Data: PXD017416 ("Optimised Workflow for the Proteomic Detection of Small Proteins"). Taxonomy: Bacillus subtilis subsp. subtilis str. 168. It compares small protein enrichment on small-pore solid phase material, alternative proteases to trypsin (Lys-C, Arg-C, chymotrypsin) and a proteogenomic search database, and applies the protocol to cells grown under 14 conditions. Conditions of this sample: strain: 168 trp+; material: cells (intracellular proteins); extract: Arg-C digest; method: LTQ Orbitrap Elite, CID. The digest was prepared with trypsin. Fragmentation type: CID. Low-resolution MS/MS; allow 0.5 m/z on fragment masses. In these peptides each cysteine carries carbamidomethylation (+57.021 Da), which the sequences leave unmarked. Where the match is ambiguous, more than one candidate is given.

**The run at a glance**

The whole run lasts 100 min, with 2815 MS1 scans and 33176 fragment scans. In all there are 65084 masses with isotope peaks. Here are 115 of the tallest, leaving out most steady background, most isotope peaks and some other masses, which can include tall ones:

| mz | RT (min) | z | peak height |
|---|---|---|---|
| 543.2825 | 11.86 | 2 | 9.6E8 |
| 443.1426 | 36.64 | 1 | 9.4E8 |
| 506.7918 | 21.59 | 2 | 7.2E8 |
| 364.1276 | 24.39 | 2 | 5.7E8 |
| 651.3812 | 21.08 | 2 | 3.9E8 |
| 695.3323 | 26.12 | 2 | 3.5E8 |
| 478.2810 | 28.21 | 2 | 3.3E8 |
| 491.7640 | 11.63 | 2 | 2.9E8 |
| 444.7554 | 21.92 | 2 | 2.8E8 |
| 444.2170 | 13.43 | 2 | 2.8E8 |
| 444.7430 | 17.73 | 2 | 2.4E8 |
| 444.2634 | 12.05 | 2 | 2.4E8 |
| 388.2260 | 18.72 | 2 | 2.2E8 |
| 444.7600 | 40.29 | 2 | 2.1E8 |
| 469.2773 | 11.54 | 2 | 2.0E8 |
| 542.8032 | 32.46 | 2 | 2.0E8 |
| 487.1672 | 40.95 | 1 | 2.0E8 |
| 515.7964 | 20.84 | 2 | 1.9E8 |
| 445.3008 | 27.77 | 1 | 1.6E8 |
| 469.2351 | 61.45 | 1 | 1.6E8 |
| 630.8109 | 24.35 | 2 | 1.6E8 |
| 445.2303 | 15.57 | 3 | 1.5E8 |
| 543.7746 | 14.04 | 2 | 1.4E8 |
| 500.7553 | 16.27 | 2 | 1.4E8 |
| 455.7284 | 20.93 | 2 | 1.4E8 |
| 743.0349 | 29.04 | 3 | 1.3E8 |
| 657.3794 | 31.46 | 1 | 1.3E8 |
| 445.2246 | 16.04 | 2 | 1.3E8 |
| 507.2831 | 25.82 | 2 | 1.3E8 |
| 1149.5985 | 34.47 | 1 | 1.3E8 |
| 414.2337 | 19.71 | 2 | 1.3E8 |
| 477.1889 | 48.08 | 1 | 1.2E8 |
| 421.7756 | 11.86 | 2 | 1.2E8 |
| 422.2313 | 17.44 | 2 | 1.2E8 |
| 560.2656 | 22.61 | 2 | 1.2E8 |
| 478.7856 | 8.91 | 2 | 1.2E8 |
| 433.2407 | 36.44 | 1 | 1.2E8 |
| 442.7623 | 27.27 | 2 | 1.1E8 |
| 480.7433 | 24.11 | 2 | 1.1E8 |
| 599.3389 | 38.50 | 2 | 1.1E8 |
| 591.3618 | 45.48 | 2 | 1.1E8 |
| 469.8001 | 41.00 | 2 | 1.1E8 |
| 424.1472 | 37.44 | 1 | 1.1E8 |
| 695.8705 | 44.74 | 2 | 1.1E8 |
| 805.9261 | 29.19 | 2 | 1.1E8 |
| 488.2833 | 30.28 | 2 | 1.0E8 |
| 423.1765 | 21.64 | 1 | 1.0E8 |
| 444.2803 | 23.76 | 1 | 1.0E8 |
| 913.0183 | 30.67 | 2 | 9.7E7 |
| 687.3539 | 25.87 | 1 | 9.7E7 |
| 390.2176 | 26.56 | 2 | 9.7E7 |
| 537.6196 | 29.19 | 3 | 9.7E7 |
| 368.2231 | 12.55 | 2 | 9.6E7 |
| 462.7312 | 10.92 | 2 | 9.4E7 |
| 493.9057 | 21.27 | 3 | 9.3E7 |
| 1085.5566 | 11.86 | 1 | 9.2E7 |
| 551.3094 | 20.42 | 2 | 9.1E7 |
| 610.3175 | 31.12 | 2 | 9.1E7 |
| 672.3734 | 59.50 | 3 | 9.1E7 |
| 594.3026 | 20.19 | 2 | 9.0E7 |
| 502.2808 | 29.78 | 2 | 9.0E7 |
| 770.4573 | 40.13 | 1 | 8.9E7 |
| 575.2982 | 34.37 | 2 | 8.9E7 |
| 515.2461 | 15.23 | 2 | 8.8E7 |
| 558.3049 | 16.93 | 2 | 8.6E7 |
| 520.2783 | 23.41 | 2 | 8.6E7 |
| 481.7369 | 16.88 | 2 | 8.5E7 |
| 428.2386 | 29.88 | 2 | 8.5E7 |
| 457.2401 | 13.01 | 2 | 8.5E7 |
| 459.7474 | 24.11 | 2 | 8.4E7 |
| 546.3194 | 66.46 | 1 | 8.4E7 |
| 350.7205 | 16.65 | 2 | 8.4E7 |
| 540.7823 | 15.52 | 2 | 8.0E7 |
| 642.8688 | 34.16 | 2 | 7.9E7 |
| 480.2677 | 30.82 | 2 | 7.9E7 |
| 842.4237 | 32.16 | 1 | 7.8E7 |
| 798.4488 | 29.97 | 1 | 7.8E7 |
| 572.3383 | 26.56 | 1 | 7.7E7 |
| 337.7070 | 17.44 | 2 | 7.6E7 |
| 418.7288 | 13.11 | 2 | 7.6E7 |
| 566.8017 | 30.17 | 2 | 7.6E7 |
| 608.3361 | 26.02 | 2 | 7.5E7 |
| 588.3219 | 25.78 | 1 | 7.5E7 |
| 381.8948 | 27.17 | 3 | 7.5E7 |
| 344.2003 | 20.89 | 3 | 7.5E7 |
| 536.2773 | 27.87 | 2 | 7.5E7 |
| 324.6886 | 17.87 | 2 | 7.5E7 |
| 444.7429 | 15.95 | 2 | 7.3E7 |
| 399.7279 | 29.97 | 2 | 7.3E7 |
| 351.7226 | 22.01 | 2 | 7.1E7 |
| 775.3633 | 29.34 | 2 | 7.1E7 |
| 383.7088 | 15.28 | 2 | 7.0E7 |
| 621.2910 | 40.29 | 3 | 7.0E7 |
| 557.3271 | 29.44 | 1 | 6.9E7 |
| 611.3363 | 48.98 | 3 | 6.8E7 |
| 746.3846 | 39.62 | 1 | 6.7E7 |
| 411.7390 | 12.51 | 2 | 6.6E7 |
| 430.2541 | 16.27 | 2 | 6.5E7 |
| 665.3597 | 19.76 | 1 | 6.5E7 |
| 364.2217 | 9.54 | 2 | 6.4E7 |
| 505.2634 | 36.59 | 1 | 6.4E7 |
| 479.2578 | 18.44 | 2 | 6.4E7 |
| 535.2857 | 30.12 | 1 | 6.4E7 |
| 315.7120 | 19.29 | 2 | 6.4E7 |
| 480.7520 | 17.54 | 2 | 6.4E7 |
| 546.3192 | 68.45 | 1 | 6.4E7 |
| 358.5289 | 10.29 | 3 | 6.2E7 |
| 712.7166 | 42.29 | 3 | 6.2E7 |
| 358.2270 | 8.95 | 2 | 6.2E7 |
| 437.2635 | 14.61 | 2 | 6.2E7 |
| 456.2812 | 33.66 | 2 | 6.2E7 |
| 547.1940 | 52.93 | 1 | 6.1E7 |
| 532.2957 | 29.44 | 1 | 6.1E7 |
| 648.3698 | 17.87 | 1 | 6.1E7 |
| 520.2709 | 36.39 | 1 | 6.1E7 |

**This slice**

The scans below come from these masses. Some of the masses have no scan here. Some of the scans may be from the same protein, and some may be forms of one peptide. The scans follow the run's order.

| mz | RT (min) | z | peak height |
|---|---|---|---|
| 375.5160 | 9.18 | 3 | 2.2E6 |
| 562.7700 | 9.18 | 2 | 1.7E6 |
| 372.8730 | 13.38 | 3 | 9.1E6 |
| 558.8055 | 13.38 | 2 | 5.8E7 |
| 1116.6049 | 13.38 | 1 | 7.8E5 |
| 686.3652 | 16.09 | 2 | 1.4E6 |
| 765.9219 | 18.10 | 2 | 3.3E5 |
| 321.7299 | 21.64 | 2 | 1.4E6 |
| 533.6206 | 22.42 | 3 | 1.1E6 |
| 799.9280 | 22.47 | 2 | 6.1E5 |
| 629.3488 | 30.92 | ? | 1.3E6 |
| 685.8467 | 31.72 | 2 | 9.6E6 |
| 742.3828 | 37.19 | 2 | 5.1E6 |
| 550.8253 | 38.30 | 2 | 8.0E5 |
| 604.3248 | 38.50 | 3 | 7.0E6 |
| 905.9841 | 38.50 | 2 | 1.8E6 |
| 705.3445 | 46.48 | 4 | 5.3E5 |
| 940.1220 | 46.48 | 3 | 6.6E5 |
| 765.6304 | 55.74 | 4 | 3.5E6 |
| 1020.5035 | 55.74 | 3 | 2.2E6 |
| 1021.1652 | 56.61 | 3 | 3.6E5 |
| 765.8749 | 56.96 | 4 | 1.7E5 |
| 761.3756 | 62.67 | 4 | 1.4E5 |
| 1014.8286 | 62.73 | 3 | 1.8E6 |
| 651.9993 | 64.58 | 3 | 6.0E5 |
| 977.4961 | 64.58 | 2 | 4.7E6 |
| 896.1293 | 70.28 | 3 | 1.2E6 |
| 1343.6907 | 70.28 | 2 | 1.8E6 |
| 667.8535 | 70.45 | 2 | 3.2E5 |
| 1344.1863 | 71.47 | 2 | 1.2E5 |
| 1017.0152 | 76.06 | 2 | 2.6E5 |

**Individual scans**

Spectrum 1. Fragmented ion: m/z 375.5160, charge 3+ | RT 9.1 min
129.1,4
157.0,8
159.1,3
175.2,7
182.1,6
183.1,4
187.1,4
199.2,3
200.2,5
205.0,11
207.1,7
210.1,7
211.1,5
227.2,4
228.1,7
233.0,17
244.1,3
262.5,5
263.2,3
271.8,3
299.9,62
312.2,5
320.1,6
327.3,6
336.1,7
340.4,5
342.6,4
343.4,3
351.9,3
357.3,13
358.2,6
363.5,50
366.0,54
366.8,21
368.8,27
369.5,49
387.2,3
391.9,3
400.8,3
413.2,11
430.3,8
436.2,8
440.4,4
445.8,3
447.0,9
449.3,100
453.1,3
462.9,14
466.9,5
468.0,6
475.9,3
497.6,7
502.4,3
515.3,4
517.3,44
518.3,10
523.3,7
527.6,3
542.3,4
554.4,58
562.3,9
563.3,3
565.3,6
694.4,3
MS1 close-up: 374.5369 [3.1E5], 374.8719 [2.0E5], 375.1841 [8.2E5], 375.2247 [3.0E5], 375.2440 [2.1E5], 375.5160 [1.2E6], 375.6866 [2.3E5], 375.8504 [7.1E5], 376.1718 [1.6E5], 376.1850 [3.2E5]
Labelled peaks: 175.2 = y1 | 200.2 = a2 | 228.1 = b2 | 299.9 = y7^3 | 312.2 = y2 | 369.5 = prec-H2O^3 | 413.2 = y3 | 449.3 = y7^2 | 542.3 = y4
Top candidate: QVPEEETHR (almost certain)
Source protein: UTP--glucose-1-phosphate uridylyltransferase (gtaB, Q05852)

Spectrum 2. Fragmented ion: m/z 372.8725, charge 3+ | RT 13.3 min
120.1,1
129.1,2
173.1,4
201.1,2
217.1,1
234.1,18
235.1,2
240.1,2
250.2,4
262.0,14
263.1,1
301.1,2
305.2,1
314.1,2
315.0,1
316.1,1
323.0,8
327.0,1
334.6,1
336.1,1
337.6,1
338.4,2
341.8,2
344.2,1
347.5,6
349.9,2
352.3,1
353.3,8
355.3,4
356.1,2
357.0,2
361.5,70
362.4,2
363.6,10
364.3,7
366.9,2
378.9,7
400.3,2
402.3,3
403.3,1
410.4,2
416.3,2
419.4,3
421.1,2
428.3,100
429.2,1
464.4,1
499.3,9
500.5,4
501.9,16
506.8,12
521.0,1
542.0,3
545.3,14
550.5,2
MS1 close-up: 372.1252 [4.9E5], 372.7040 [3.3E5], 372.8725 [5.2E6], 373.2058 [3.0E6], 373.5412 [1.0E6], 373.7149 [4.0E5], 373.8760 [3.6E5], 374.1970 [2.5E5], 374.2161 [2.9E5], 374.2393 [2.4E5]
Labelled peaks: 234.1 = a2 | 250.2 = y5^2 | 262.0 = b2 | 378.9 = y7^2 | 402.3 = y4 | 403.3 = y4 M+1 | 428.3 = y8^2 | 499.3 = y5 or b9^2 | 501.9 = y9^2
Top candidate: NFVEKPPKGT (almost certain)
Source protein: UTP--glucose-1-phosphate uridylyltransferase (gtaB, Q05852)

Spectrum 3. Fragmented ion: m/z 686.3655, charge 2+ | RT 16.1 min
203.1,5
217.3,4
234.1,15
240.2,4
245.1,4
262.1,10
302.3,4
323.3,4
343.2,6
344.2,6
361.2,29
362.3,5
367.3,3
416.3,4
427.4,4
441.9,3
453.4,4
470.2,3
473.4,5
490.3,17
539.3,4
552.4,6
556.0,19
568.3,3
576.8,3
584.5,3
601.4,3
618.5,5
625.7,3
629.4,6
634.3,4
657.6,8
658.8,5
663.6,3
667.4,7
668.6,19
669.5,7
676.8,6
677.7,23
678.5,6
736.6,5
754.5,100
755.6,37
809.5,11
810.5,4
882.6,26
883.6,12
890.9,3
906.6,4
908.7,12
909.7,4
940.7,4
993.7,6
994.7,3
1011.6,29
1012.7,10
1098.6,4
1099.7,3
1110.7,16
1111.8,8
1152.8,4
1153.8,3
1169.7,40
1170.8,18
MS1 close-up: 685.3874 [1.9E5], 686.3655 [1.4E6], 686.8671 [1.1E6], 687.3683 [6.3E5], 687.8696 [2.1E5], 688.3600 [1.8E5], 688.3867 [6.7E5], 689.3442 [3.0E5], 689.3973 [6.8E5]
Against scan 2, the neutral mass is about 255.12 Da heavier. The peaks in common include scan 2's b2. Moved by the same mass, divided by the ion's charge: that scan's y8^2 to 556.0 (y11^2 here), y9^2 to 629.4 (y12^2 here).
Labelled peaks: 203.1 = y2 | 234.1 = a2 | 245.1 = b2-NH3 | 262.1 = b2 | 343.2 = b3-H2O | 361.2 = b3 | 362.3 = b3 M+1 | 441.9 = y9^2 | 473.4 = b4-NH3 | 490.3 = b4 | 556.0 = y11^2 | 601.4 = b5-NH3 | 618.5 = b5 | 629.4 = y12^2 | 677.7 = prec-H2O^2 | 754.5 = y8 | 755.6 = y8 M+1 | 882.6 = y9 | 883.6 = y9 M+1 | 940.7 = b8 | 1011.6 = y10 | 1012.7 = y10 M+1 | 1098.6 = b10 | 1099.7 = b10 M+1 | 1110.7 = y11 | 1111.8 = y11 M+1 | 1169.7 = b11 | 1170.8 = b11 M+1
Top candidate: NFVEKPPKGTAPS (almost certain)
Source protein: UTP--glucose-1-phosphate uridylyltransferase (gtaB, Q05852)

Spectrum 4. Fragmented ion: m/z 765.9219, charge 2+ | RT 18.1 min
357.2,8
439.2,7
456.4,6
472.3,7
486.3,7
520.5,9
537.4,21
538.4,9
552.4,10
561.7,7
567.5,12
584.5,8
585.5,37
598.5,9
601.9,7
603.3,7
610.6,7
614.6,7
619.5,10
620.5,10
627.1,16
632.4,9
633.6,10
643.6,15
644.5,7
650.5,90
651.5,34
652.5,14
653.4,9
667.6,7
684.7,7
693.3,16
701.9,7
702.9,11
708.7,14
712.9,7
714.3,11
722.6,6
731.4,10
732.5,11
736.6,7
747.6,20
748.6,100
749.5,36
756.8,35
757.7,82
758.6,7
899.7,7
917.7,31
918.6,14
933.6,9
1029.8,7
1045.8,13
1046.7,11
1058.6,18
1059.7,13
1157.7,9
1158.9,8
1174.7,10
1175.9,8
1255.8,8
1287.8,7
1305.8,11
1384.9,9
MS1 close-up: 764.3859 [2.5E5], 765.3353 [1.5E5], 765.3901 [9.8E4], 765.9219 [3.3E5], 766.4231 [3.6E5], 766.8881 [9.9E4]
Labelled peaks: 357.2 = b3 | 486.3 = b4 | 643.6 = y11-H2O^2 or a6 | 693.3 = b12^2 | 732.5 = y6 | 756.8 = prec-H2O^2 | 899.7 = y8-H2O | 917.7 = y8 | 918.6 = y8 M+1 | 1029.8 = b9 | 1045.8 = y9 | 1046.7 = y9 M+1 | 1157.7 = y10-NH3 | 1158.9 = y10-NH3 M+1 | 1174.7 = y10 | 1175.9 = y10 M+1 | 1255.8 = b11 | 1384.9 = b12
Top candidate: NLEEKGKTELLEK (almost certain)
Source protein: UTP--glucose-1-phosphate uridylyltransferase (gtaB, Q05852)

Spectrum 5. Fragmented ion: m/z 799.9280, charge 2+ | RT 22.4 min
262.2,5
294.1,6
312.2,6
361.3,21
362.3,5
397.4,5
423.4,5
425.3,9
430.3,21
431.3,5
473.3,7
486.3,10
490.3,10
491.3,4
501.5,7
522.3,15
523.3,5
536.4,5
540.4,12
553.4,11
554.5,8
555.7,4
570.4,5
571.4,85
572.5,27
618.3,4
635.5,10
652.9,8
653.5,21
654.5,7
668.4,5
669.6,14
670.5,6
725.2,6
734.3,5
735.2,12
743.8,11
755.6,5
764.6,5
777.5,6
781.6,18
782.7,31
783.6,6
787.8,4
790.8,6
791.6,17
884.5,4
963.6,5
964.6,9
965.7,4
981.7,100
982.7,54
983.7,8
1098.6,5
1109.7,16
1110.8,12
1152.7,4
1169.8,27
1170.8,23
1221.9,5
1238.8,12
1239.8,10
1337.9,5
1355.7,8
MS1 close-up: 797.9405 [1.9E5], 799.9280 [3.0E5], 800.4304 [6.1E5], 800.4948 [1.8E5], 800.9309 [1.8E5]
Relative to scan 3, the neutral mass is about 227.12 Da heavier. Recurring here: scan 3's b2, b3, b4, b5, b10 and b11. Shifted by that mass: scan 3's y2 to 430.3 (y4 here), y8 to 981.7 (y10 here), y9 to 1109.7 (y11 here), y10 to 1238.8 (y12 here), y11 to 1337.9 (y13 here).
Labelled peaks: 262.2 = b2 | 361.3 = b3 | 362.3 = b3 M+1 | 430.3 = y4 | 431.3 = y4 M+1 | 473.3 = b4-NH3 | 490.3 = b4 | 491.3 = b4 M+1 | 501.5 = y5 | 618.3 = b5 | 669.6 = y13^2 | 884.5 = y9 | 963.6 = y10-H2O | 964.6 = y10-NH3 | 965.7 = y10-NH3 M+1 | 981.7 = y10 | 982.7 = y10 M+1 | 1098.6 = b10 | 1109.7 = y11 | 1110.8 = y11 M+1 | 1152.7 = b11-NH3 | 1169.8 = b11 | 1170.8 = b11 M+1 | 1221.9 = y12-NH3 | 1238.8 = y12 | 1239.8 = y12 M+1 | 1337.9 = y13
Top candidate: NFVEKPPKGTAPSNL (almost certain)
Source protein: UTP--glucose-1-phosphate uridylyltransferase (gtaB, Q05852)

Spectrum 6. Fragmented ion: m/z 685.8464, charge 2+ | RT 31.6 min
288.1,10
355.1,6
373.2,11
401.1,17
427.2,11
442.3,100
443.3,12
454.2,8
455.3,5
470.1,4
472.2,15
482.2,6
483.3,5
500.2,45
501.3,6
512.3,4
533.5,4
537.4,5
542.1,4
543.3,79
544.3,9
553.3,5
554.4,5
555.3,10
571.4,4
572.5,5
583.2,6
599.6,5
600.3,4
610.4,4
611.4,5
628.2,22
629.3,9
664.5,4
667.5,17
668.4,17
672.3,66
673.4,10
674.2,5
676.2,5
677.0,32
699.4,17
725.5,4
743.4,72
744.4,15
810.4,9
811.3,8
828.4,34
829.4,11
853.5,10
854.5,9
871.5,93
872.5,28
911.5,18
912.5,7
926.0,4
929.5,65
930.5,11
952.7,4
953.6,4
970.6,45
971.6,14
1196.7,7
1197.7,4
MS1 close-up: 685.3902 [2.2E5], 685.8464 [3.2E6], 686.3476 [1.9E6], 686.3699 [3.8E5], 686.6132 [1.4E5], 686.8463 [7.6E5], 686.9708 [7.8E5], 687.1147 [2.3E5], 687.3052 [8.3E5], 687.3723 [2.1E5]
Labelled peaks: 288.1 = b3 | 373.2 = a4 | 401.1 = b4 | 442.3 = y4 | 443.3 = y4 M+1 | 472.2 = a5 | 482.2 = b5-H2O | 500.2 = b5 | 501.3 = b5 M+1 | 543.3 = y5 | 544.3 = y5 M+1 | 610.4 = b6-H2O | 611.4 = b6-NH3 | 628.2 = b6 | 629.3 = b6 M+1 | 672.3 = y6 | 673.4 = y6 M+1 | 677.0 = prec-H2O^2 | 699.4 = b7 | 725.5 = y7-H2O | 743.4 = y7 | 744.4 = y7 M+1 | 810.4 = b8-H2O | 828.4 = b8 | 829.4 = b8 M+1 | 853.5 = y8-H2O | 871.5 = y8 | 872.5 = y8 M+1 | 911.5 = b9-H2O | 929.5 = b9 | 930.5 = b9 M+1 | 970.6 = y9 | 971.6 = y9 M+1
Top candidate: GDDIVQAETPGLR (almost certain)
Source protein: UTP--glucose-1-phosphate uridylyltransferase (gtaB, Q05852)

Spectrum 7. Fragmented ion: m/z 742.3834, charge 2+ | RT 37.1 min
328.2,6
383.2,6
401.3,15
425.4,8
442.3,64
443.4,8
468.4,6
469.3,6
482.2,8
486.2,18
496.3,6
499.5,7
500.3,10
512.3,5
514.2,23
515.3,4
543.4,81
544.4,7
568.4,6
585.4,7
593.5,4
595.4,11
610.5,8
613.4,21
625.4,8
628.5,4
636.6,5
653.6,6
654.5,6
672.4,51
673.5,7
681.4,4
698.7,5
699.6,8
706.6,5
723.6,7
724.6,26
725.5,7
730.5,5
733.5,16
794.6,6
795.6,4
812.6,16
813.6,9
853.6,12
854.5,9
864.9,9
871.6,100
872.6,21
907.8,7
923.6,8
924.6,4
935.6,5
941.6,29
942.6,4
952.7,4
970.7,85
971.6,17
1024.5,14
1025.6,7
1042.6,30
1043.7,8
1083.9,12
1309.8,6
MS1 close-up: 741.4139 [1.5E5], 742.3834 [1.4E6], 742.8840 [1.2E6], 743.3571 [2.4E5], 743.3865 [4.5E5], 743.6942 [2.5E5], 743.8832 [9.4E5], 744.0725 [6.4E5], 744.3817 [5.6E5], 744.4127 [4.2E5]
Against scan 6, the neutral mass is about 113.07 Da heavier. Recurring here: that scan's y4, y5, y6, y8 and y9. Moved by the same mass: scan 6's b3 to 401.3 (b4 here), b4 to 514.2 (b5 here), b5 to 613.4 (b6 here), b7 to 812.6 (b8 here), b8 to 941.6 (b9 here).
Labelled peaks: 328.2 = y3-NH3 | 383.2 = b4-H2O | 401.3 = b4 | 425.4 = y4-NH3 | 442.3 = y4 | 443.4 = y4 M+1 | 486.2 = a5 or y9^2 | 496.3 = b5-H2O | 514.2 = b5 | 515.3 = b5 M+1 | 543.4 = y5 | 544.4 = y5 M+1 | 585.4 = a6 | 595.4 = b6-H2O | 613.4 = b6 | 672.4 = y6 | 673.5 = y6 M+1 | 723.6 = b7-H2O | 733.5 = prec-H2O^2 | 794.6 = b8-H2O | 812.6 = b8 | 813.6 = b8 M+1 | 853.6 = y8-H2O | 871.6 = y8 | 872.6 = y8 M+1 | 923.6 = b9-H2O | 941.6 = b9 | 942.6 = b9 M+1 | 970.7 = y9 | 971.6 = y9 M+1 | 1024.5 = b10-H2O | 1042.6 = b10 | 1043.7 = b10 M+1 | 1083.9 = y10 | 1309.8 = b13
Top candidate: LGDDIVQAETPGLR (almost certain)
Source protein: UTP--glucose-1-phosphate uridylyltransferase (gtaB, Q05852)

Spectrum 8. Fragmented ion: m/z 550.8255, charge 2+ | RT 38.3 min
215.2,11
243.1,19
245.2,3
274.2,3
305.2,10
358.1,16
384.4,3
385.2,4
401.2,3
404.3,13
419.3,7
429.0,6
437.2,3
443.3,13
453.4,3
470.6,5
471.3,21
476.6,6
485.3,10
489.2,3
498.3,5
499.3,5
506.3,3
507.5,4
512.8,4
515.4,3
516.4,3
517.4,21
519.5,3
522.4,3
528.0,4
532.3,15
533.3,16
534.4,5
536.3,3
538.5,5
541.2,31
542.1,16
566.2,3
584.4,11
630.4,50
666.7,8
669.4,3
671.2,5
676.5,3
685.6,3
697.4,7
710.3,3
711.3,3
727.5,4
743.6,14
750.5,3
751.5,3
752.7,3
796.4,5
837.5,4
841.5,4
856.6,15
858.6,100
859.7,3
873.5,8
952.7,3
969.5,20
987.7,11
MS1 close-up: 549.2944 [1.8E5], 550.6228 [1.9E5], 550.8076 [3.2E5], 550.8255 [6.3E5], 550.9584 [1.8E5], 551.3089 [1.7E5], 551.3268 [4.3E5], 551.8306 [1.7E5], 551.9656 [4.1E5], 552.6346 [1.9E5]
Labelled peaks: 215.2 = a2 | 243.1 = b2 | 305.2 = y3 | 358.1 = b3 | 404.3 = y4 | 443.3 = a4 | 471.3 = b4 | 485.3 = y9-H2O^2 | 499.3 = y5-H2O | 517.4 = y5 | 584.4 = b5 | 630.4 = y6 | 669.4 = a6 | 697.4 = b6 | 743.6 = y7 | 858.6 = y8 | 859.7 = y8 M+1 | 969.5 = y9-H2O | 987.7 = y9
Top candidate: IEDIIIVTGK (highly likely)
Source protein: UTP--glucose-1-phosphate uridylyltransferase (gtaB, Q05852)

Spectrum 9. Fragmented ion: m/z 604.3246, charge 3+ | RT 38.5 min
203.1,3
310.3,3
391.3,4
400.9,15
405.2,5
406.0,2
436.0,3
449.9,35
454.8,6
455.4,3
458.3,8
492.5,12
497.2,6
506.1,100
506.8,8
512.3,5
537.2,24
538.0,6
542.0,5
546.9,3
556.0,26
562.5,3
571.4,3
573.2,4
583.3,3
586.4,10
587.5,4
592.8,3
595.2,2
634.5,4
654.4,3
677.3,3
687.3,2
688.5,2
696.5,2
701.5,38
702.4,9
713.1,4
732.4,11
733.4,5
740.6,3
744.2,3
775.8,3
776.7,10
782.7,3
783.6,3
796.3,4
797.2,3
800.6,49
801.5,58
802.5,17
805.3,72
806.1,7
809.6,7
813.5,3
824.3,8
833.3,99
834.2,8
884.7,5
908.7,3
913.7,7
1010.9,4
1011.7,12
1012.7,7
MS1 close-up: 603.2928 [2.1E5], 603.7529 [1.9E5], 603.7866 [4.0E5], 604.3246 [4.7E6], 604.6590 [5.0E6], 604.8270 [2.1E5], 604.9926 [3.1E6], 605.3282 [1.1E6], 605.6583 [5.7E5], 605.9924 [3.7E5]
Labelled peaks: 400.9 = y7^2 | 449.9 = b8^2 | 458.3 = y4 | 506.1 = y9^2 | 537.2 = y14^3 | 556.0 = b10^2 or b15^3 | 562.5 = y10^2 | 586.4 = y5 | 587.5 = y5 M+1 | 688.5 = b6 | 701.5 = y6 | 702.4 = y6 M+1 | 776.7 = b14^2 | 800.6 = y7 | 801.5 = b7 | 802.5 = b7 M+1 | 805.3 = y14^2 | 833.3 = b15^2 | 913.7 = y8 | 1011.7 = b9 | 1012.7 = b9 M+1
Top candidate: AMPKEMLPIVDKPTIQ (highly likely)
Source protein: UTP--glucose-1-phosphate uridylyltransferase (gtaB, Q05852)

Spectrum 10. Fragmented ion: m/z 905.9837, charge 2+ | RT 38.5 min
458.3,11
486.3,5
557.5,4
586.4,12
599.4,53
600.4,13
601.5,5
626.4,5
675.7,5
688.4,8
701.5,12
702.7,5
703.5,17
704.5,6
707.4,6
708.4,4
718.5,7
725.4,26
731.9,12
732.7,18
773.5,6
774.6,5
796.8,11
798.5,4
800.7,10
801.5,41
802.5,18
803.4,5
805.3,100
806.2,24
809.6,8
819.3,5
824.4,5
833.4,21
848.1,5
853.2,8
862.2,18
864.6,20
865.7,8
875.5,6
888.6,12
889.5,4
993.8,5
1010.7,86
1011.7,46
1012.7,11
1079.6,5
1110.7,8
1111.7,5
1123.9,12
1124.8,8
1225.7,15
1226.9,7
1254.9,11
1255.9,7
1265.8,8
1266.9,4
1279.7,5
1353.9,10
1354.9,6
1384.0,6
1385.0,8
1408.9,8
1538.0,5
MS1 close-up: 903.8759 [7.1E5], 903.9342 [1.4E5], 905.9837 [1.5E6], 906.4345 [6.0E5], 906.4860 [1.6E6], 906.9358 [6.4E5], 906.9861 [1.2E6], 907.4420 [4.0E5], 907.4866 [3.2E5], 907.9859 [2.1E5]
Same neutral mass as scan 9, in a different charge state and at about the same time. The peaks in common include that scan's b6, b7, b15^2, y4, y5, y6, y7 and y14^2.
Labelled peaks: 458.3 = y4 | 557.5 = b5 | 586.4 = y5 | 688.4 = b6 | 701.5 = y6 | 702.7 = y6 M+1 | 773.5 = a7 | 800.7 = y7 | 801.5 = b7 | 802.5 = b7 M+1 | 805.3 = y14^2 | 833.4 = b15^2 | 1010.7 = y9 | 1110.7 = b10 | 1111.7 = b10 M+1 | 1123.9 = y10 | 1124.8 = y10 M+1 | 1225.7 = b11 | 1226.9 = b11 M+1 | 1254.9 = y11 | 1255.9 = y11 M+1 | 1353.9 = b12 | 1354.9 = b12 M+1 | 1384.0 = y12
Top candidate: AMPKEMLPIVDKPTIQ (highly likely)
Source protein: UTP--glucose-1-phosphate uridylyltransferase (gtaB, Q05852)

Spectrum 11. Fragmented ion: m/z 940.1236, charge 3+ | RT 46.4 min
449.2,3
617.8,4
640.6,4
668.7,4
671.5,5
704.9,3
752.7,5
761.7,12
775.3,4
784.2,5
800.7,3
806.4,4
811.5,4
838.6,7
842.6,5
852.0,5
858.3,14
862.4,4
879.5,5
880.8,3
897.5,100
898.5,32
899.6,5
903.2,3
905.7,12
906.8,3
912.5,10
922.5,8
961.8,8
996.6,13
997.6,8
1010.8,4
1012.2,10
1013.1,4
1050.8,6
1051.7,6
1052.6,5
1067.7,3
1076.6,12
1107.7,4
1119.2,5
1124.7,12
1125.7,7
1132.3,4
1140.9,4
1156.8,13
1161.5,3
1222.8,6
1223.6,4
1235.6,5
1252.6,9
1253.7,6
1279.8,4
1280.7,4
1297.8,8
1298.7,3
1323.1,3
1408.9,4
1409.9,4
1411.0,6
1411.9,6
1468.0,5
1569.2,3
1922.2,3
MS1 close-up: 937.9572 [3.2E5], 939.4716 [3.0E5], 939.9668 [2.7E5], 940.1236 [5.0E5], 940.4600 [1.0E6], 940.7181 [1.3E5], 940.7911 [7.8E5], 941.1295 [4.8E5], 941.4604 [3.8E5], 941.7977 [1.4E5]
Labelled peaks: 671.5 = y5 | 704.9 = y12^2 | 761.7 = y13^2 | 784.2 = b14^2 | 858.3 = y22^3 | 897.5 = y7 or b7 | 996.6 = y8 | 997.6 = y8 M+1 | 1012.2 = y18^2 | 1076.6 = y19^2 | 1107.7 = y9-NH3 | 1124.7 = y9 | 1125.7 = y9 M+1 | 1140.9 = y20^2 | 1235.6 = y10-NH3 | 1252.6 = y10 | 1253.7 = y10 M+1 | 1280.7 = b11-NH3 | 1297.8 = b11 | 1298.7 = b11 M+1 | 1408.9 = y12 | 1409.9 = y12 M+1
Top candidate: MDEYEKTLSSIIGVQQVPEEETHR (almost certain)
Source protein: UTP--glucose-1-phosphate uridylyltransferase (gtaB, Q05852)

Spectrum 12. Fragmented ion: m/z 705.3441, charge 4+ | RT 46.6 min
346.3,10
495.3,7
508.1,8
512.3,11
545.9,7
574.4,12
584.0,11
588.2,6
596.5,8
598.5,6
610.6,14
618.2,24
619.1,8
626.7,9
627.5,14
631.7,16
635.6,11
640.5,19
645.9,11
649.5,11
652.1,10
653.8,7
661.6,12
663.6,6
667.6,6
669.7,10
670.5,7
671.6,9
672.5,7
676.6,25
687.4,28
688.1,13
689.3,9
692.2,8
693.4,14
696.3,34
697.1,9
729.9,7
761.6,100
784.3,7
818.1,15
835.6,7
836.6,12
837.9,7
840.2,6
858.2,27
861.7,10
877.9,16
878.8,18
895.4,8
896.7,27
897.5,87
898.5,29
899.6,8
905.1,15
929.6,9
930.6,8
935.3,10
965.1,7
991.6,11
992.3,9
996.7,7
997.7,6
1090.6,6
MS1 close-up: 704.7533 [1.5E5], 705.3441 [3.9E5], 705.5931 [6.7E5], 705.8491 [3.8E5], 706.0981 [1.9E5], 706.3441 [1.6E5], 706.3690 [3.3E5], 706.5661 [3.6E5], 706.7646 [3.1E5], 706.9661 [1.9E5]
Labelled peaks: 508.1 = y13^3 | 649.5 = b11^2 | 761.6 = y13^2 | 818.1 = y14^2 | 861.7 = y15^2 | 897.5 = y7 or b7 | 905.1 = y16^2
Top candidate: MDEYEKTLSSIIGVQQVPEEETHR (highly likely)
Source protein: UTP--glucose-1-phosphate uridylyltransferase (gtaB, Q05852)

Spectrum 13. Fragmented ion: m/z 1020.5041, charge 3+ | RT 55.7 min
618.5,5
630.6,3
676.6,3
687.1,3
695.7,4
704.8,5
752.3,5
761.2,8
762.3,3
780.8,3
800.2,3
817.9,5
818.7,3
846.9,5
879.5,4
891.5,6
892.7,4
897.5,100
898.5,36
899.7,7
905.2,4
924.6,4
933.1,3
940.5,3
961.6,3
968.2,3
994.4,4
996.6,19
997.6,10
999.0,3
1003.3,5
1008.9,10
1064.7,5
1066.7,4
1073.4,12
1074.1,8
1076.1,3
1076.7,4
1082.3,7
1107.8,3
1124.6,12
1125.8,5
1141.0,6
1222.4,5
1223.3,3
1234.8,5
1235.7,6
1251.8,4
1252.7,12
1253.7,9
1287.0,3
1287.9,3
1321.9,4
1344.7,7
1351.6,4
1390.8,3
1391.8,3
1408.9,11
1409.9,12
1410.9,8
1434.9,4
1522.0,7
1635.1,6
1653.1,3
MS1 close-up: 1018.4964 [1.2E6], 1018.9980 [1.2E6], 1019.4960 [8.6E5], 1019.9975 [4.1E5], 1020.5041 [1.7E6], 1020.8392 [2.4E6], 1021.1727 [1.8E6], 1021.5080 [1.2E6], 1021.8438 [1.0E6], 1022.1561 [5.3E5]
Against scan 11, this peptide measures about 241.14 Da heavier. Shared peaks include that scan's y8, y9, y10 and y12.
Labelled peaks: 879.5 = y7-H2O | 891.5 = b7-H2O | 892.7 = b7-H2O M+1 | 897.5 = y7 | 898.5 = y7 M+1 | 961.6 = y17^2 | 996.6 = y8 | 997.6 = y8 M+1 | 1073.4 = b19-H2O^2 | 1082.3 = b19^2 | 1124.6 = y9 | 1125.8 = y9 M+1 | 1222.4 = y21^2 | 1235.7 = y10-NH3 | 1251.8 = b10 | 1252.7 = y10 | 1253.7 = y10 M+1 | 1351.6 = y11 | 1390.8 = y12-H2O | 1408.9 = y12 | 1409.9 = y24^2 | 1522.0 = y13 | 1635.1 = y14
Top candidate: QLMDEYEKTLSSIIGVQQVPEEETHR (almost certain)
Source protein: UTP--glucose-1-phosphate uridylyltransferase (gtaB, Q05852)

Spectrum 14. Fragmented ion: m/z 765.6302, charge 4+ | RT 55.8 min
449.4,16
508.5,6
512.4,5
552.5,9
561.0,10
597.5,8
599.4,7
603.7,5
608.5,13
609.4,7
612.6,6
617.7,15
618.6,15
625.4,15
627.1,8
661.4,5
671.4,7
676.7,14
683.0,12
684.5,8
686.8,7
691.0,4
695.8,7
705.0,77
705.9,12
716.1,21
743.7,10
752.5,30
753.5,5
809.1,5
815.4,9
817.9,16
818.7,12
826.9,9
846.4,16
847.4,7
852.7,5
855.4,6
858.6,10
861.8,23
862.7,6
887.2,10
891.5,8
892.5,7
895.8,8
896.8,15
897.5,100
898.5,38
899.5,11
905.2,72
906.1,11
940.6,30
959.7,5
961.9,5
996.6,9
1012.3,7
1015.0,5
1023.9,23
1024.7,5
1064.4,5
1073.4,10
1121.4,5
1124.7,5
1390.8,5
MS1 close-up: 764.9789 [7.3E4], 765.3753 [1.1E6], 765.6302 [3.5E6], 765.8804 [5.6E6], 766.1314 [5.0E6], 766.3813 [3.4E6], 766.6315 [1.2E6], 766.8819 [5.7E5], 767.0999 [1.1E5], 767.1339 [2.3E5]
The same neutral mass as scan 13, in a different charge state and at about the same time. The peaks in common include that scan's y7, y8 and y9.
Labelled peaks: 449.4 = y7^2 | 599.4 = b5-H2O | 671.4 = y5 | 705.0 = y12^2 | 752.5 = y13-H2O^2 | 815.4 = y21^3 | 826.9 = b14^2 | 846.4 = b15-NH3^2 or b15-H2O^2 | 861.8 = y15^2 | 896.8 = y23^3 or y16-NH3^2 | 897.5 = y7 | 898.5 = y7 M+1 | 905.2 = y16^2 | 996.6 = y8 | 1012.3 = y18^2 | 1124.7 = y9 | 1390.8 = y12-H2O
Top candidate: QLMDEYEKTLSSIIGVQQVPEEETHR (almost certain)
Source protein: UTP--glucose-1-phosphate uridylyltransferase (gtaB, Q05852)

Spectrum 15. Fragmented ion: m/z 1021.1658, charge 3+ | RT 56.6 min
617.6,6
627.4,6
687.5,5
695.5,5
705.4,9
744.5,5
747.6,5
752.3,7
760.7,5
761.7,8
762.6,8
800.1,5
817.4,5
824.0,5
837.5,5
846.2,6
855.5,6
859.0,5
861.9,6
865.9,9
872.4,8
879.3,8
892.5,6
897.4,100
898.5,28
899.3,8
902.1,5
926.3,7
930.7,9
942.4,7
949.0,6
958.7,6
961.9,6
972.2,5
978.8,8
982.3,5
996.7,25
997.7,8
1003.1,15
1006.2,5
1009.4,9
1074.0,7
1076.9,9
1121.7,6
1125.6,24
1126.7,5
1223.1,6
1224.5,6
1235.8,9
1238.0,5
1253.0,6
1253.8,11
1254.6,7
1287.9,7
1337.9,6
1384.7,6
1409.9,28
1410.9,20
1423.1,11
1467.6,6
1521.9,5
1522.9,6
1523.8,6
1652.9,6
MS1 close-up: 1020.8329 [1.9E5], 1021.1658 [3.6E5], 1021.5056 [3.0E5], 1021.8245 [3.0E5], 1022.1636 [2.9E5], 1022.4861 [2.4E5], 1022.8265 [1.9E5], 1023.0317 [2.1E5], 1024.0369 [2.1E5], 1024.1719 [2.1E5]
Labelled peaks: 705.4 = y12^2 | 892.5 = b7-NH3 | 897.4 = y7 | 898.5 = y7 M+1 | 996.7 = y8 | 997.7 = y8 M+1 | 1076.9 = y19^2 | 1121.7 = b9-NH3 | 1125.6 = y9 | 1126.7 = y9 M+1 | 1235.8 = y10-H2O | 1253.8 = y10 | 1254.6 = y10 M+1 | 1409.9 = y12 | 1410.9 = y12 M+1 | 1522.9 = y13 | 1523.8 = y13 M+1
Top candidate: QLMDEYEKTLSSIIGVQQ(deam)VPEEETHR via the M+1 peak (about even); else QLMDEYEKTLSSIIGVQ(deam)QVPEEETHR via the M+1 peak (less likely); else Q(deam)LMDEYEKTLSSIIGVQQ(deam)VPEEETHR (less likely)
Source protein: UTP--glucose-1-phosphate uridylyltransferase (gtaB, Q05852), if the peptide is right

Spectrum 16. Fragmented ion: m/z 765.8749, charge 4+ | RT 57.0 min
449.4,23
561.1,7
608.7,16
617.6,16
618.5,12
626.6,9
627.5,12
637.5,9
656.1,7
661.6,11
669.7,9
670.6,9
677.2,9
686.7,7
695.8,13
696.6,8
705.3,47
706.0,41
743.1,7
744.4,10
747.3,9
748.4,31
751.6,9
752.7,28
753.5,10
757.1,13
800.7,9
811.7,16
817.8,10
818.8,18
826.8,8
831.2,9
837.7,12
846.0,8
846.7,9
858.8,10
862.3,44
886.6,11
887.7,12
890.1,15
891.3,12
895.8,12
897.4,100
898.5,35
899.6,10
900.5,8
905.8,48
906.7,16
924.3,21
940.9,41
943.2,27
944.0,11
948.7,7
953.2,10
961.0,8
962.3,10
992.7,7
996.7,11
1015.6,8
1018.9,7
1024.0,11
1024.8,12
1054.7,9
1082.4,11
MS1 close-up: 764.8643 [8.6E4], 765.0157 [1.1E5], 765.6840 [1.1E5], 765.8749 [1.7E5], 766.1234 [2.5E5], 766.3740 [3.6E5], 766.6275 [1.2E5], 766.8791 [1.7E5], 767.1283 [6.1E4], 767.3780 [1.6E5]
Relative to scan 14, this peptide measures about 0.98 Da heavier. Shared peaks include that scan's b14^2, y7, y7^2, y12^2 and y15^2.
Labelled peaks: 449.4 = y7^2 | 626.6 = b10^2 | 627.5 = y10^2 | 705.3 = y12^2 | 818.8 = y14^2 | 826.8 = b14^2 | 862.3 = y15^2 | 897.4 = y7 | 898.5 = y7 M+1 | 905.8 = y16^2 | 940.9 = y24^3 | 962.3 = y17^2
Top candidate: QLMDEYEKTLSSIIGVQ(deam)QVPEEETHR (about even); else QLMDEYEKTLSSIIGVQQ(deam)VPEEETHR (about even)
The peaks do not settle the modification site.
Source protein: UTP--glucose-1-phosphate uridylyltransferase (gtaB, Q05852)

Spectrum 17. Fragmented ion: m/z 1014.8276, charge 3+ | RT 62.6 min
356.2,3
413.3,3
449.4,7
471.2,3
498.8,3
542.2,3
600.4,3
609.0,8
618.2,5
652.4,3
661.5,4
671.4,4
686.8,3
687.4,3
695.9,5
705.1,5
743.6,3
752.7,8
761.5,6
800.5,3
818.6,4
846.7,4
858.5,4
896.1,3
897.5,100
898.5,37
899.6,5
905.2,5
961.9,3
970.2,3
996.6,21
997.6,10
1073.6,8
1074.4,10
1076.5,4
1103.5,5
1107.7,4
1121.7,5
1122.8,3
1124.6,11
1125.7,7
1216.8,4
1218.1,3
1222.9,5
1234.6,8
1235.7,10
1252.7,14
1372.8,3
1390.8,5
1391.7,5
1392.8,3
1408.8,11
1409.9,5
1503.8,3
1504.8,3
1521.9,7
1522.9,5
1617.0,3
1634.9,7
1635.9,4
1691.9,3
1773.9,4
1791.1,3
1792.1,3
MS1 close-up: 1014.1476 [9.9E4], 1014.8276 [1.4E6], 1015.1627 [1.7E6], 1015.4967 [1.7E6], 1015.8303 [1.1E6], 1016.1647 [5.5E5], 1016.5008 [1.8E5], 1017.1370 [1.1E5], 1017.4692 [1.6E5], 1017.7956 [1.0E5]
Relative to scan 13, the neutral mass is about 17.03 Da lighter. Shared peaks include scan 13's y7, y8, y9, y10 and y17^2. Shifted by that mass, divided by the ion's charge: scan 13's b10 to 1234.6, b19^2 to 1073.6.
Labelled peaks: 356.2 = b3 | 413.3 = y3 | 449.4 = y7^2 | 471.2 = b4 | 498.8 = y8^2 | 542.2 = y4 | 600.4 = b5 | 609.0 = b10-H2O^2 | 661.5 = b11^2 | 671.4 = y5 | 752.7 = b13-H2O^2 or y13-H2O^2 | 800.5 = y6 | 846.7 = b15^2 | 897.5 = y7 | 898.5 = y7 M+1 | 905.2 = y16^2 | 961.9 = y17^2 | 996.6 = y8 | 997.6 = y8 M+1 | 1073.6 = b19^2 | 1076.5 = y19^2 | 1103.5 = b9-H2O | 1107.7 = y9-NH3 | 1121.7 = b9 | 1122.8 = b9 M+1 | 1124.6 = y9 | 1125.7 = y9 M+1 | 1234.6 = b10 | 1235.7 = y10-NH3 | 1252.7 = y10 | 1408.8 = y12 or b12 | 1691.9 = b15
Top candidate: (pyro)-QLMDEYEKTLSSIIGVQQVPEEETHR (almost certain)
Source protein: UTP--glucose-1-phosphate uridylyltransferase (gtaB, Q05852)

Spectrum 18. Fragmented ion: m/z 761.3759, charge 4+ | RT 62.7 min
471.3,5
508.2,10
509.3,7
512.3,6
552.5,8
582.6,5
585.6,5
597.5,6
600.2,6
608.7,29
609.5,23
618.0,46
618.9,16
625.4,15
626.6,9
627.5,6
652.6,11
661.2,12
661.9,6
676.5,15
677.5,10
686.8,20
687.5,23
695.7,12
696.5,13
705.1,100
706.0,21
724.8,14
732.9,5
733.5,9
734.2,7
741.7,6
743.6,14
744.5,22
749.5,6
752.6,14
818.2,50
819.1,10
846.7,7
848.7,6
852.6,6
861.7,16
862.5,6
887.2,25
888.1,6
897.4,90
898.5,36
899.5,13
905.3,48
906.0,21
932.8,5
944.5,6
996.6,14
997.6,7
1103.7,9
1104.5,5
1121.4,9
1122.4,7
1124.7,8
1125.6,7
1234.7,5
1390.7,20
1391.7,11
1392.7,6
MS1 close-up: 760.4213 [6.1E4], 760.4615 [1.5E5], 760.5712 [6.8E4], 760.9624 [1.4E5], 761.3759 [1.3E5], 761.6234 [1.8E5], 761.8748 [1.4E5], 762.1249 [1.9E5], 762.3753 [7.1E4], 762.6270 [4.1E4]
Same neutral mass as scan 17, in a different charge state and at about the same time. Recurring here: that scan's b5, b9, b11^2, b15^2, y7, y8, y9 and y16^2.
Labelled peaks: 471.3 = b4 | 508.2 = y13^3 | 600.2 = b5 | 618.0 = b10^2 | 661.2 = b11^2 | 676.5 = y11^2 | 705.1 = b12^2 or y12^2 | 752.6 = b13-H2O^2 or y13-H2O^2 | 818.2 = y14^2 or b14^2 | 846.7 = b15^2 | 861.7 = y15^2 | 887.2 = b16-H2O^2 | 897.4 = y7 | 898.5 = y7 M+1 | 905.3 = y16^2 | 996.6 = y8 | 997.6 = y8 M+1 | 1121.4 = b9 | 1122.4 = b9 M+1 | 1124.7 = y9 | 1125.6 = y9 M+1 | 1390.7 = y12-H2O or b12-H2O
Top candidate: (pyro)-QLMDEYEKTLSSIIGVQQVPEEETHR (almost certain)
Source protein: UTP--glucose-1-phosphate uridylyltransferase (gtaB, Q05852)

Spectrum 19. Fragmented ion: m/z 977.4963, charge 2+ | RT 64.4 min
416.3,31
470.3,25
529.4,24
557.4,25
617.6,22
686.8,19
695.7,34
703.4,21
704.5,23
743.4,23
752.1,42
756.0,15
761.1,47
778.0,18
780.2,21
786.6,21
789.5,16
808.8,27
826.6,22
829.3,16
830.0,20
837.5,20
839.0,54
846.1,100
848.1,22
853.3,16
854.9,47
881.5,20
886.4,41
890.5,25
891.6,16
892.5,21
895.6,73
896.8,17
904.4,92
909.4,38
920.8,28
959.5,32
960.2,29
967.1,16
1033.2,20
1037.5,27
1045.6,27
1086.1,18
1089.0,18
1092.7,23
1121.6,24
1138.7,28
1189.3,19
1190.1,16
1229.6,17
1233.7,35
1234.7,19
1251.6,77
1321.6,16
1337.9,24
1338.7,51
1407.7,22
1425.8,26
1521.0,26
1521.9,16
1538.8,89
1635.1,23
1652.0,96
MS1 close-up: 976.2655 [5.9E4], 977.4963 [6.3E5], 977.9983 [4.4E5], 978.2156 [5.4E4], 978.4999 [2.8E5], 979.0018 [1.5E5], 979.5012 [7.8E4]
Relative to scan 13, the neutral mass is about 1105.51 Da lighter. The peaks in common include that scan's b10. Shifted by that mass: scan 13's y13 to 416.3 (y4 here), y14 to 529.4 (y5 here).
Labelled peaks: 416.3 = y4 | 470.3 = b4-H2O | 529.4 = y5 | 617.6 = b5 or b10-H2O^2 | 703.4 = y7 | 780.2 = b6 | 826.6 = b14^2 | 881.5 = a7 | 892.5 = b7-NH3 | 909.4 = b7 | 1037.5 = b8 | 1045.6 = y10 | 1121.6 = b9-NH3 | 1138.7 = b9 | 1233.7 = b10-H2O | 1234.7 = b10-H2O M+1 | 1251.6 = b10 | 1321.6 = b11-NH3 | 1337.9 = y12 | 1338.7 = b11 | 1407.7 = b12-H2O | 1425.8 = b12 | 1538.8 = b13 | 1652.0 = b14
Top candidate: QLMDEYEKTLSSIIGVQ (almost certain)
Source protein: UTP--glucose-1-phosphate uridylyltransferase (gtaB, Q05852)

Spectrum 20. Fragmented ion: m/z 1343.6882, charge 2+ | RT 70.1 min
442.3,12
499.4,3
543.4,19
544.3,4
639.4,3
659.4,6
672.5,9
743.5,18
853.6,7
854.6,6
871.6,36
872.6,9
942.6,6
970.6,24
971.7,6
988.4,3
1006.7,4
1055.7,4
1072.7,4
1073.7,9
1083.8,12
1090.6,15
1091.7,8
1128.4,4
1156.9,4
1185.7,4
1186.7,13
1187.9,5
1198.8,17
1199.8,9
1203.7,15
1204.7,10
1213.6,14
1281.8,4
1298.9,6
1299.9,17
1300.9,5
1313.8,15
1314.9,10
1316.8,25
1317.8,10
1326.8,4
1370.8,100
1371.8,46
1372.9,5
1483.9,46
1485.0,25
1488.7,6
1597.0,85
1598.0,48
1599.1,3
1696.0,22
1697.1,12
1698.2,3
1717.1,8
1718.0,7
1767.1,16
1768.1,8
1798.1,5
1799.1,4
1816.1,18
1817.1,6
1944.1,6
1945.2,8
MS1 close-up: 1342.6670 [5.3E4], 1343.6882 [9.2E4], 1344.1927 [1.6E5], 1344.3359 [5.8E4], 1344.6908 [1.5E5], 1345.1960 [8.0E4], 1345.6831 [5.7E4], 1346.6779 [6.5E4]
Relative to scan 7, this peptide measures about 1202.61 Da heavier. Shared peaks include that scan's y4, y5, y6, y8, y9 and y10. Shifted by that mass: scan 7's b5 to 1717.1 (b16 here), b6 to 1816.1 (b17 here).
Labelled peaks: 442.3 = y4 | 543.4 = y5 | 544.3 = y5 M+1 | 659.4 = b6-NH3 | 672.5 = y6 | 743.5 = y7 | 853.6 = y8-H2O | 871.6 = y8 | 872.6 = y8 M+1 | 970.6 = y9 | 971.7 = y9 M+1 | 1072.7 = b10-H2O | 1073.7 = b10-NH3 | 1083.8 = y10 | 1090.6 = b10 | 1091.7 = b10 M+1 | 1128.4 = y21^2 | 1156.9 = y22^2 | 1185.7 = b11-H2O | 1186.7 = b11-NH3 | 1187.9 = b11-NH3 M+1 | 1198.8 = y11 | 1199.8 = y11 M+1 | 1203.7 = b11 | 1204.7 = b11 M+1 | 1213.6 = y23^2 | 1298.9 = b12-H2O | 1313.8 = y12 | 1314.9 = y12 M+1 | 1316.8 = b12 | 1317.8 = b12 M+1 | 1370.8 = y13 | 1371.8 = y13 M+1 | 1483.9 = y14 | 1485.0 = y14 M+1 | 1597.0 = y15 | 1598.0 = y15 M+1 | 1696.0 = y16 | 1697.1 = y16 M+1 | 1717.1 = b16 | 1718.0 = b16 M+1 | 1767.1 = y17 | 1768.1 = y17 M+1 | 1798.1 = b17-H2O | 1816.1 = b17 | 1817.1 = b17 M+1 | 1944.1 = b18 | 1945.2 = b18 M+1
Top candidate: NFIGDEPFAVLLGDDIVQAETPGLR (almost certain)
Source protein: UTP--glucose-1-phosphate uridylyltransferase (gtaB, Q05852)

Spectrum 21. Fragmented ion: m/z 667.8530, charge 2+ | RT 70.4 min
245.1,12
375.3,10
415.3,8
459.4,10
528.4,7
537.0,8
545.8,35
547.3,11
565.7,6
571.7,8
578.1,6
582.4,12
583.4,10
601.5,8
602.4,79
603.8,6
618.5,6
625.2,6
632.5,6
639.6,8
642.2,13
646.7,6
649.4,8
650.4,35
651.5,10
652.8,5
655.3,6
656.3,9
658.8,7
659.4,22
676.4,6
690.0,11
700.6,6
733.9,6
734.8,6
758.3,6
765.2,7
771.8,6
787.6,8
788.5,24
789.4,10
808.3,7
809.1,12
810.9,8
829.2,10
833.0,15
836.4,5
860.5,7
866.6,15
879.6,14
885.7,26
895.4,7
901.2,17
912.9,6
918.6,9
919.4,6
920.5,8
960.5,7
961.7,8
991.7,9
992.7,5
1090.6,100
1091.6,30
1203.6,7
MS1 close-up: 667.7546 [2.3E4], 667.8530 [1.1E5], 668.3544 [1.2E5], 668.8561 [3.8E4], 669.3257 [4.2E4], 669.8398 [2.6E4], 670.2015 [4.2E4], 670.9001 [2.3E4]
Against scan 20, the neutral mass is about 1351.67 Da lighter. Recurring here: that scan's b10 and b11. Shifted by that mass: scan 20's y17 to 415.3 (y4 here).
Labelled peaks: 245.1 = b2-NH3 or y2 | 375.3 = b3 | 415.3 = y4 | 547.3 = b5 | 659.4 = y6 | 676.4 = b6 | 788.5 = y7 | 789.4 = y7 M+1 | 920.5 = b8 | 960.5 = y9 | 1090.6 = b10 | 1091.6 = b10 M+1 | 1203.6 = b11
Top candidate: NFIGDEPFAVLL (almost certain)
Source protein: UTP--glucose-1-phosphate uridylyltransferase (gtaB, Q05852)

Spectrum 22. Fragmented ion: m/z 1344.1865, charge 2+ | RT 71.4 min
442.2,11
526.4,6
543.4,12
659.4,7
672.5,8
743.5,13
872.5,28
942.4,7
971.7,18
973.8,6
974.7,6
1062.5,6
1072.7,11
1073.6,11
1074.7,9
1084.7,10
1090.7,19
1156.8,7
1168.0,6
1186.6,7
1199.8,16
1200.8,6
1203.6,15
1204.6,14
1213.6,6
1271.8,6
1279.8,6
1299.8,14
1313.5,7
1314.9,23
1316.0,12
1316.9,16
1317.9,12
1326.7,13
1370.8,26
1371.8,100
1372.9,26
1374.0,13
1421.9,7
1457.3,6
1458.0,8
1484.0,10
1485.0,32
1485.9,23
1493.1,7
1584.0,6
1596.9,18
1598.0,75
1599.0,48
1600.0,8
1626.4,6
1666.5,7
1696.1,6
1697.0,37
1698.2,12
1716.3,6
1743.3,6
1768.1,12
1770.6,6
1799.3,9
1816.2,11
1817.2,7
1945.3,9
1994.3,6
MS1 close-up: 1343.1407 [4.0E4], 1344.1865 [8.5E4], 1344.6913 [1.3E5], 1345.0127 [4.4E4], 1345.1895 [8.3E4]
Against scan 20, this peptide measures about 1.00 Da heavier. Shared peaks include that scan's b10, b11, b12, b17, y4, y5, y6 and y7.
Labelled peaks: 442.2 = y4 | 526.4 = y5-NH3 | 543.4 = y5 | 659.4 = b6-NH3 | 672.5 = y6 | 743.5 = y7 | 872.5 = y8 | 971.7 = y9 | 973.8 = b9-H2O | 974.7 = b9-NH3 | 1072.7 = b10-H2O | 1073.6 = b10-NH3 | 1074.7 = b10-NH3 M+1 | 1084.7 = y10 | 1090.7 = b10 | 1186.6 = b11-NH3 | 1199.8 = y11 | 1200.8 = y11 M+1 | 1203.6 = b11 | 1204.6 = b11 M+1 | 1299.8 = b12-NH3 | 1314.9 = y12 | 1316.0 = y12 M+1 | 1316.9 = b12 | 1317.9 = b12 M+1 | 1371.8 = y13 | 1372.9 = y13 M+1 | 1485.0 = y14 | 1485.9 = y14 M+1 | 1598.0 = y15 | 1599.0 = y15 M+1 | 1697.0 = y16 | 1698.2 = y16 M+1 | 1768.1 = y17 | 1816.2 = b17 | 1817.2 = b17 M+1 | 1945.3 = b18 | 1994.3 = y19-H2O
Top candidate: NFIGDEPFAVLLGDDIVQ(deam)AETPGLR (almost certain)
Source protein: UTP--glucose-1-phosphate uridylyltransferase (gtaB, Q05852)

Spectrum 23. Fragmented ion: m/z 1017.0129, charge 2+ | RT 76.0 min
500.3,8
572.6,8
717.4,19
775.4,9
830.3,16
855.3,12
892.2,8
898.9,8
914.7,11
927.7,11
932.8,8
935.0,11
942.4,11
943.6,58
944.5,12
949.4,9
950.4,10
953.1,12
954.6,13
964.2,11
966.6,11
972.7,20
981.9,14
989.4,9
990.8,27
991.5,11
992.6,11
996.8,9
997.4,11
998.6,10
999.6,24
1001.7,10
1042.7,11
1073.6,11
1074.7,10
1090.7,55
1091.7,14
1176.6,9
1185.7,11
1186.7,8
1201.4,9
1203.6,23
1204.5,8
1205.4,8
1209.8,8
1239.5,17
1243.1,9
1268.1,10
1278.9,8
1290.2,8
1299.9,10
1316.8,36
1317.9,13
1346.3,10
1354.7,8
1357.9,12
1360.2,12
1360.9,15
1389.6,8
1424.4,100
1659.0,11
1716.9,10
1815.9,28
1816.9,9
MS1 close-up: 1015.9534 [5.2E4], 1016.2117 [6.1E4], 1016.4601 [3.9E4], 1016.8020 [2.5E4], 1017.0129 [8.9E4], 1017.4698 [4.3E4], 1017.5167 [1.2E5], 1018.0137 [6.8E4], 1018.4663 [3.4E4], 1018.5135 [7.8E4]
Against scan 20, the neutral mass is about 653.35 Da lighter. The peaks in common include scan 20's b10, b11, b12, b16 and b17. Shifted by that mass: scan 20's y13 to 717.4 (y7 here), y15 to 943.6 (y9 here), y16 to 1042.7 (y10 here).
Labelled peaks: 717.4 = y7 | 943.6 = y9 | 944.5 = y9 M+1 | 991.5 = b9 | 1042.7 = y10 | 1073.6 = b10-NH3 | 1090.7 = b10 | 1091.7 = b10 M+1 | 1185.7 = b11-H2O | 1203.6 = b11 | 1204.5 = b11 M+1 | 1299.9 = b12-NH3 | 1316.8 = b12 | 1317.9 = b12 M+1 | 1357.9 = y13 | 1659.0 = y16 | 1716.9 = b16 | 1815.9 = b17 | 1816.9 = b17 M+1
Top candidate: NFIGDEPFAVLLGDDIVQA (highly likely)
Source protein: UTP--glucose-1-phosphate uridylyltransferase (gtaB, Q05852)

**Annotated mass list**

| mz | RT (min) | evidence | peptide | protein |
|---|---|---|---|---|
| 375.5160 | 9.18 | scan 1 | QVPEEETHR | gtaB |
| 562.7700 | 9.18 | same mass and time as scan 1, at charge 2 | QVPEEETHR | gtaB |
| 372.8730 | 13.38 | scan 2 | NFVEKPPKGT | gtaB |
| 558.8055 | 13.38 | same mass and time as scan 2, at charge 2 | NFVEKPPKGT | gtaB |
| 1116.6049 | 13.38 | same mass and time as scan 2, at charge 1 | NFVEKPPKGT | gtaB |
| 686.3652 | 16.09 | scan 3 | NFVEKPPKGTAPS | gtaB |
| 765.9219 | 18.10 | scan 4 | NLEEKGKTELLEK | gtaB |
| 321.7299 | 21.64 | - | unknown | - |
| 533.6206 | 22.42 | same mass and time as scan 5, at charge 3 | NFVEKPPKGTAPSNL | gtaB |
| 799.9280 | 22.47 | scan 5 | NFVEKPPKGTAPSNL | gtaB |
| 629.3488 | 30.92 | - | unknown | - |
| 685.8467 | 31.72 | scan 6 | GDDIVQAETPGLR | gtaB |
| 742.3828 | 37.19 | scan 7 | LGDDIVQAETPGLR | gtaB |
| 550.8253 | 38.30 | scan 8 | IEDIIIVTGK | gtaB |
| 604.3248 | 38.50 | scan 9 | AMPKEMLPIVDKPTIQ | gtaB |
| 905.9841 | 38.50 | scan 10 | AMPKEMLPIVDKPTIQ | gtaB |
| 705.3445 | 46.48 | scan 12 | MDEYEKTLSSIIGVQQVPEEETHR | gtaB |
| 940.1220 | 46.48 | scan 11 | MDEYEKTLSSIIGVQQVPEEETHR | gtaB |
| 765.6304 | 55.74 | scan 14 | QLMDEYEKTLSSIIGVQQVPEEETHR | gtaB |
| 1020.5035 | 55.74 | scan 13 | QLMDEYEKTLSSIIGVQQVPEEETHR | gtaB |
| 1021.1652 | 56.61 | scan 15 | QLMDEYEKTLSSIIGVQQ(deam)VPEEETHR via the M+1 peak (uncertain) | gtaB, if the peptide is right |
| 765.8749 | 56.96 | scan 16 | QLMDEYEKTLSSIIGVQ(deam)QVPEEETHR (site uncertain) | gtaB |
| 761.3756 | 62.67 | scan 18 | (pyro)-QLMDEYEKTLSSIIGVQQVPEEETHR | gtaB |
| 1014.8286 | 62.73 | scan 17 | (pyro)-QLMDEYEKTLSSIIGVQQVPEEETHR | gtaB |
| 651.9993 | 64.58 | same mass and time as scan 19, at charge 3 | QLMDEYEKTLSSIIGVQ | gtaB |
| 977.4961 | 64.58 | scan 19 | QLMDEYEKTLSSIIGVQ | gtaB |
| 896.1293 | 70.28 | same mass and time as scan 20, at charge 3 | NFIGDEPFAVLLGDDIVQAETPGLR | gtaB |
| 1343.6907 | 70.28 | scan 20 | NFIGDEPFAVLLGDDIVQAETPGLR | gtaB |
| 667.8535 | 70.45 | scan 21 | NFIGDEPFAVLL | gtaB |
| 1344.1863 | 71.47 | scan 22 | NFIGDEPFAVLLGDDIVQ(deam)AETPGLR | gtaB |
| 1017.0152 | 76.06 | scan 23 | NFIGDEPFAVLLGDDIVQA | gtaB |

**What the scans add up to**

- Scans 1, 2, 3, 4, 5, 6, 7, 8, 9, 10, 11, 12, 13, 14, 16, 17, 18, 19, 20, 21, 22 and 23: 15 peptides of UTP--glucose-1-phosphate uridylyltransferase (gtaB, Q05852). These scans cover residues 24-39, 50-59, 77-89, 119-169 and 187-201 of its 292 residues. Scan 15 may belong here too.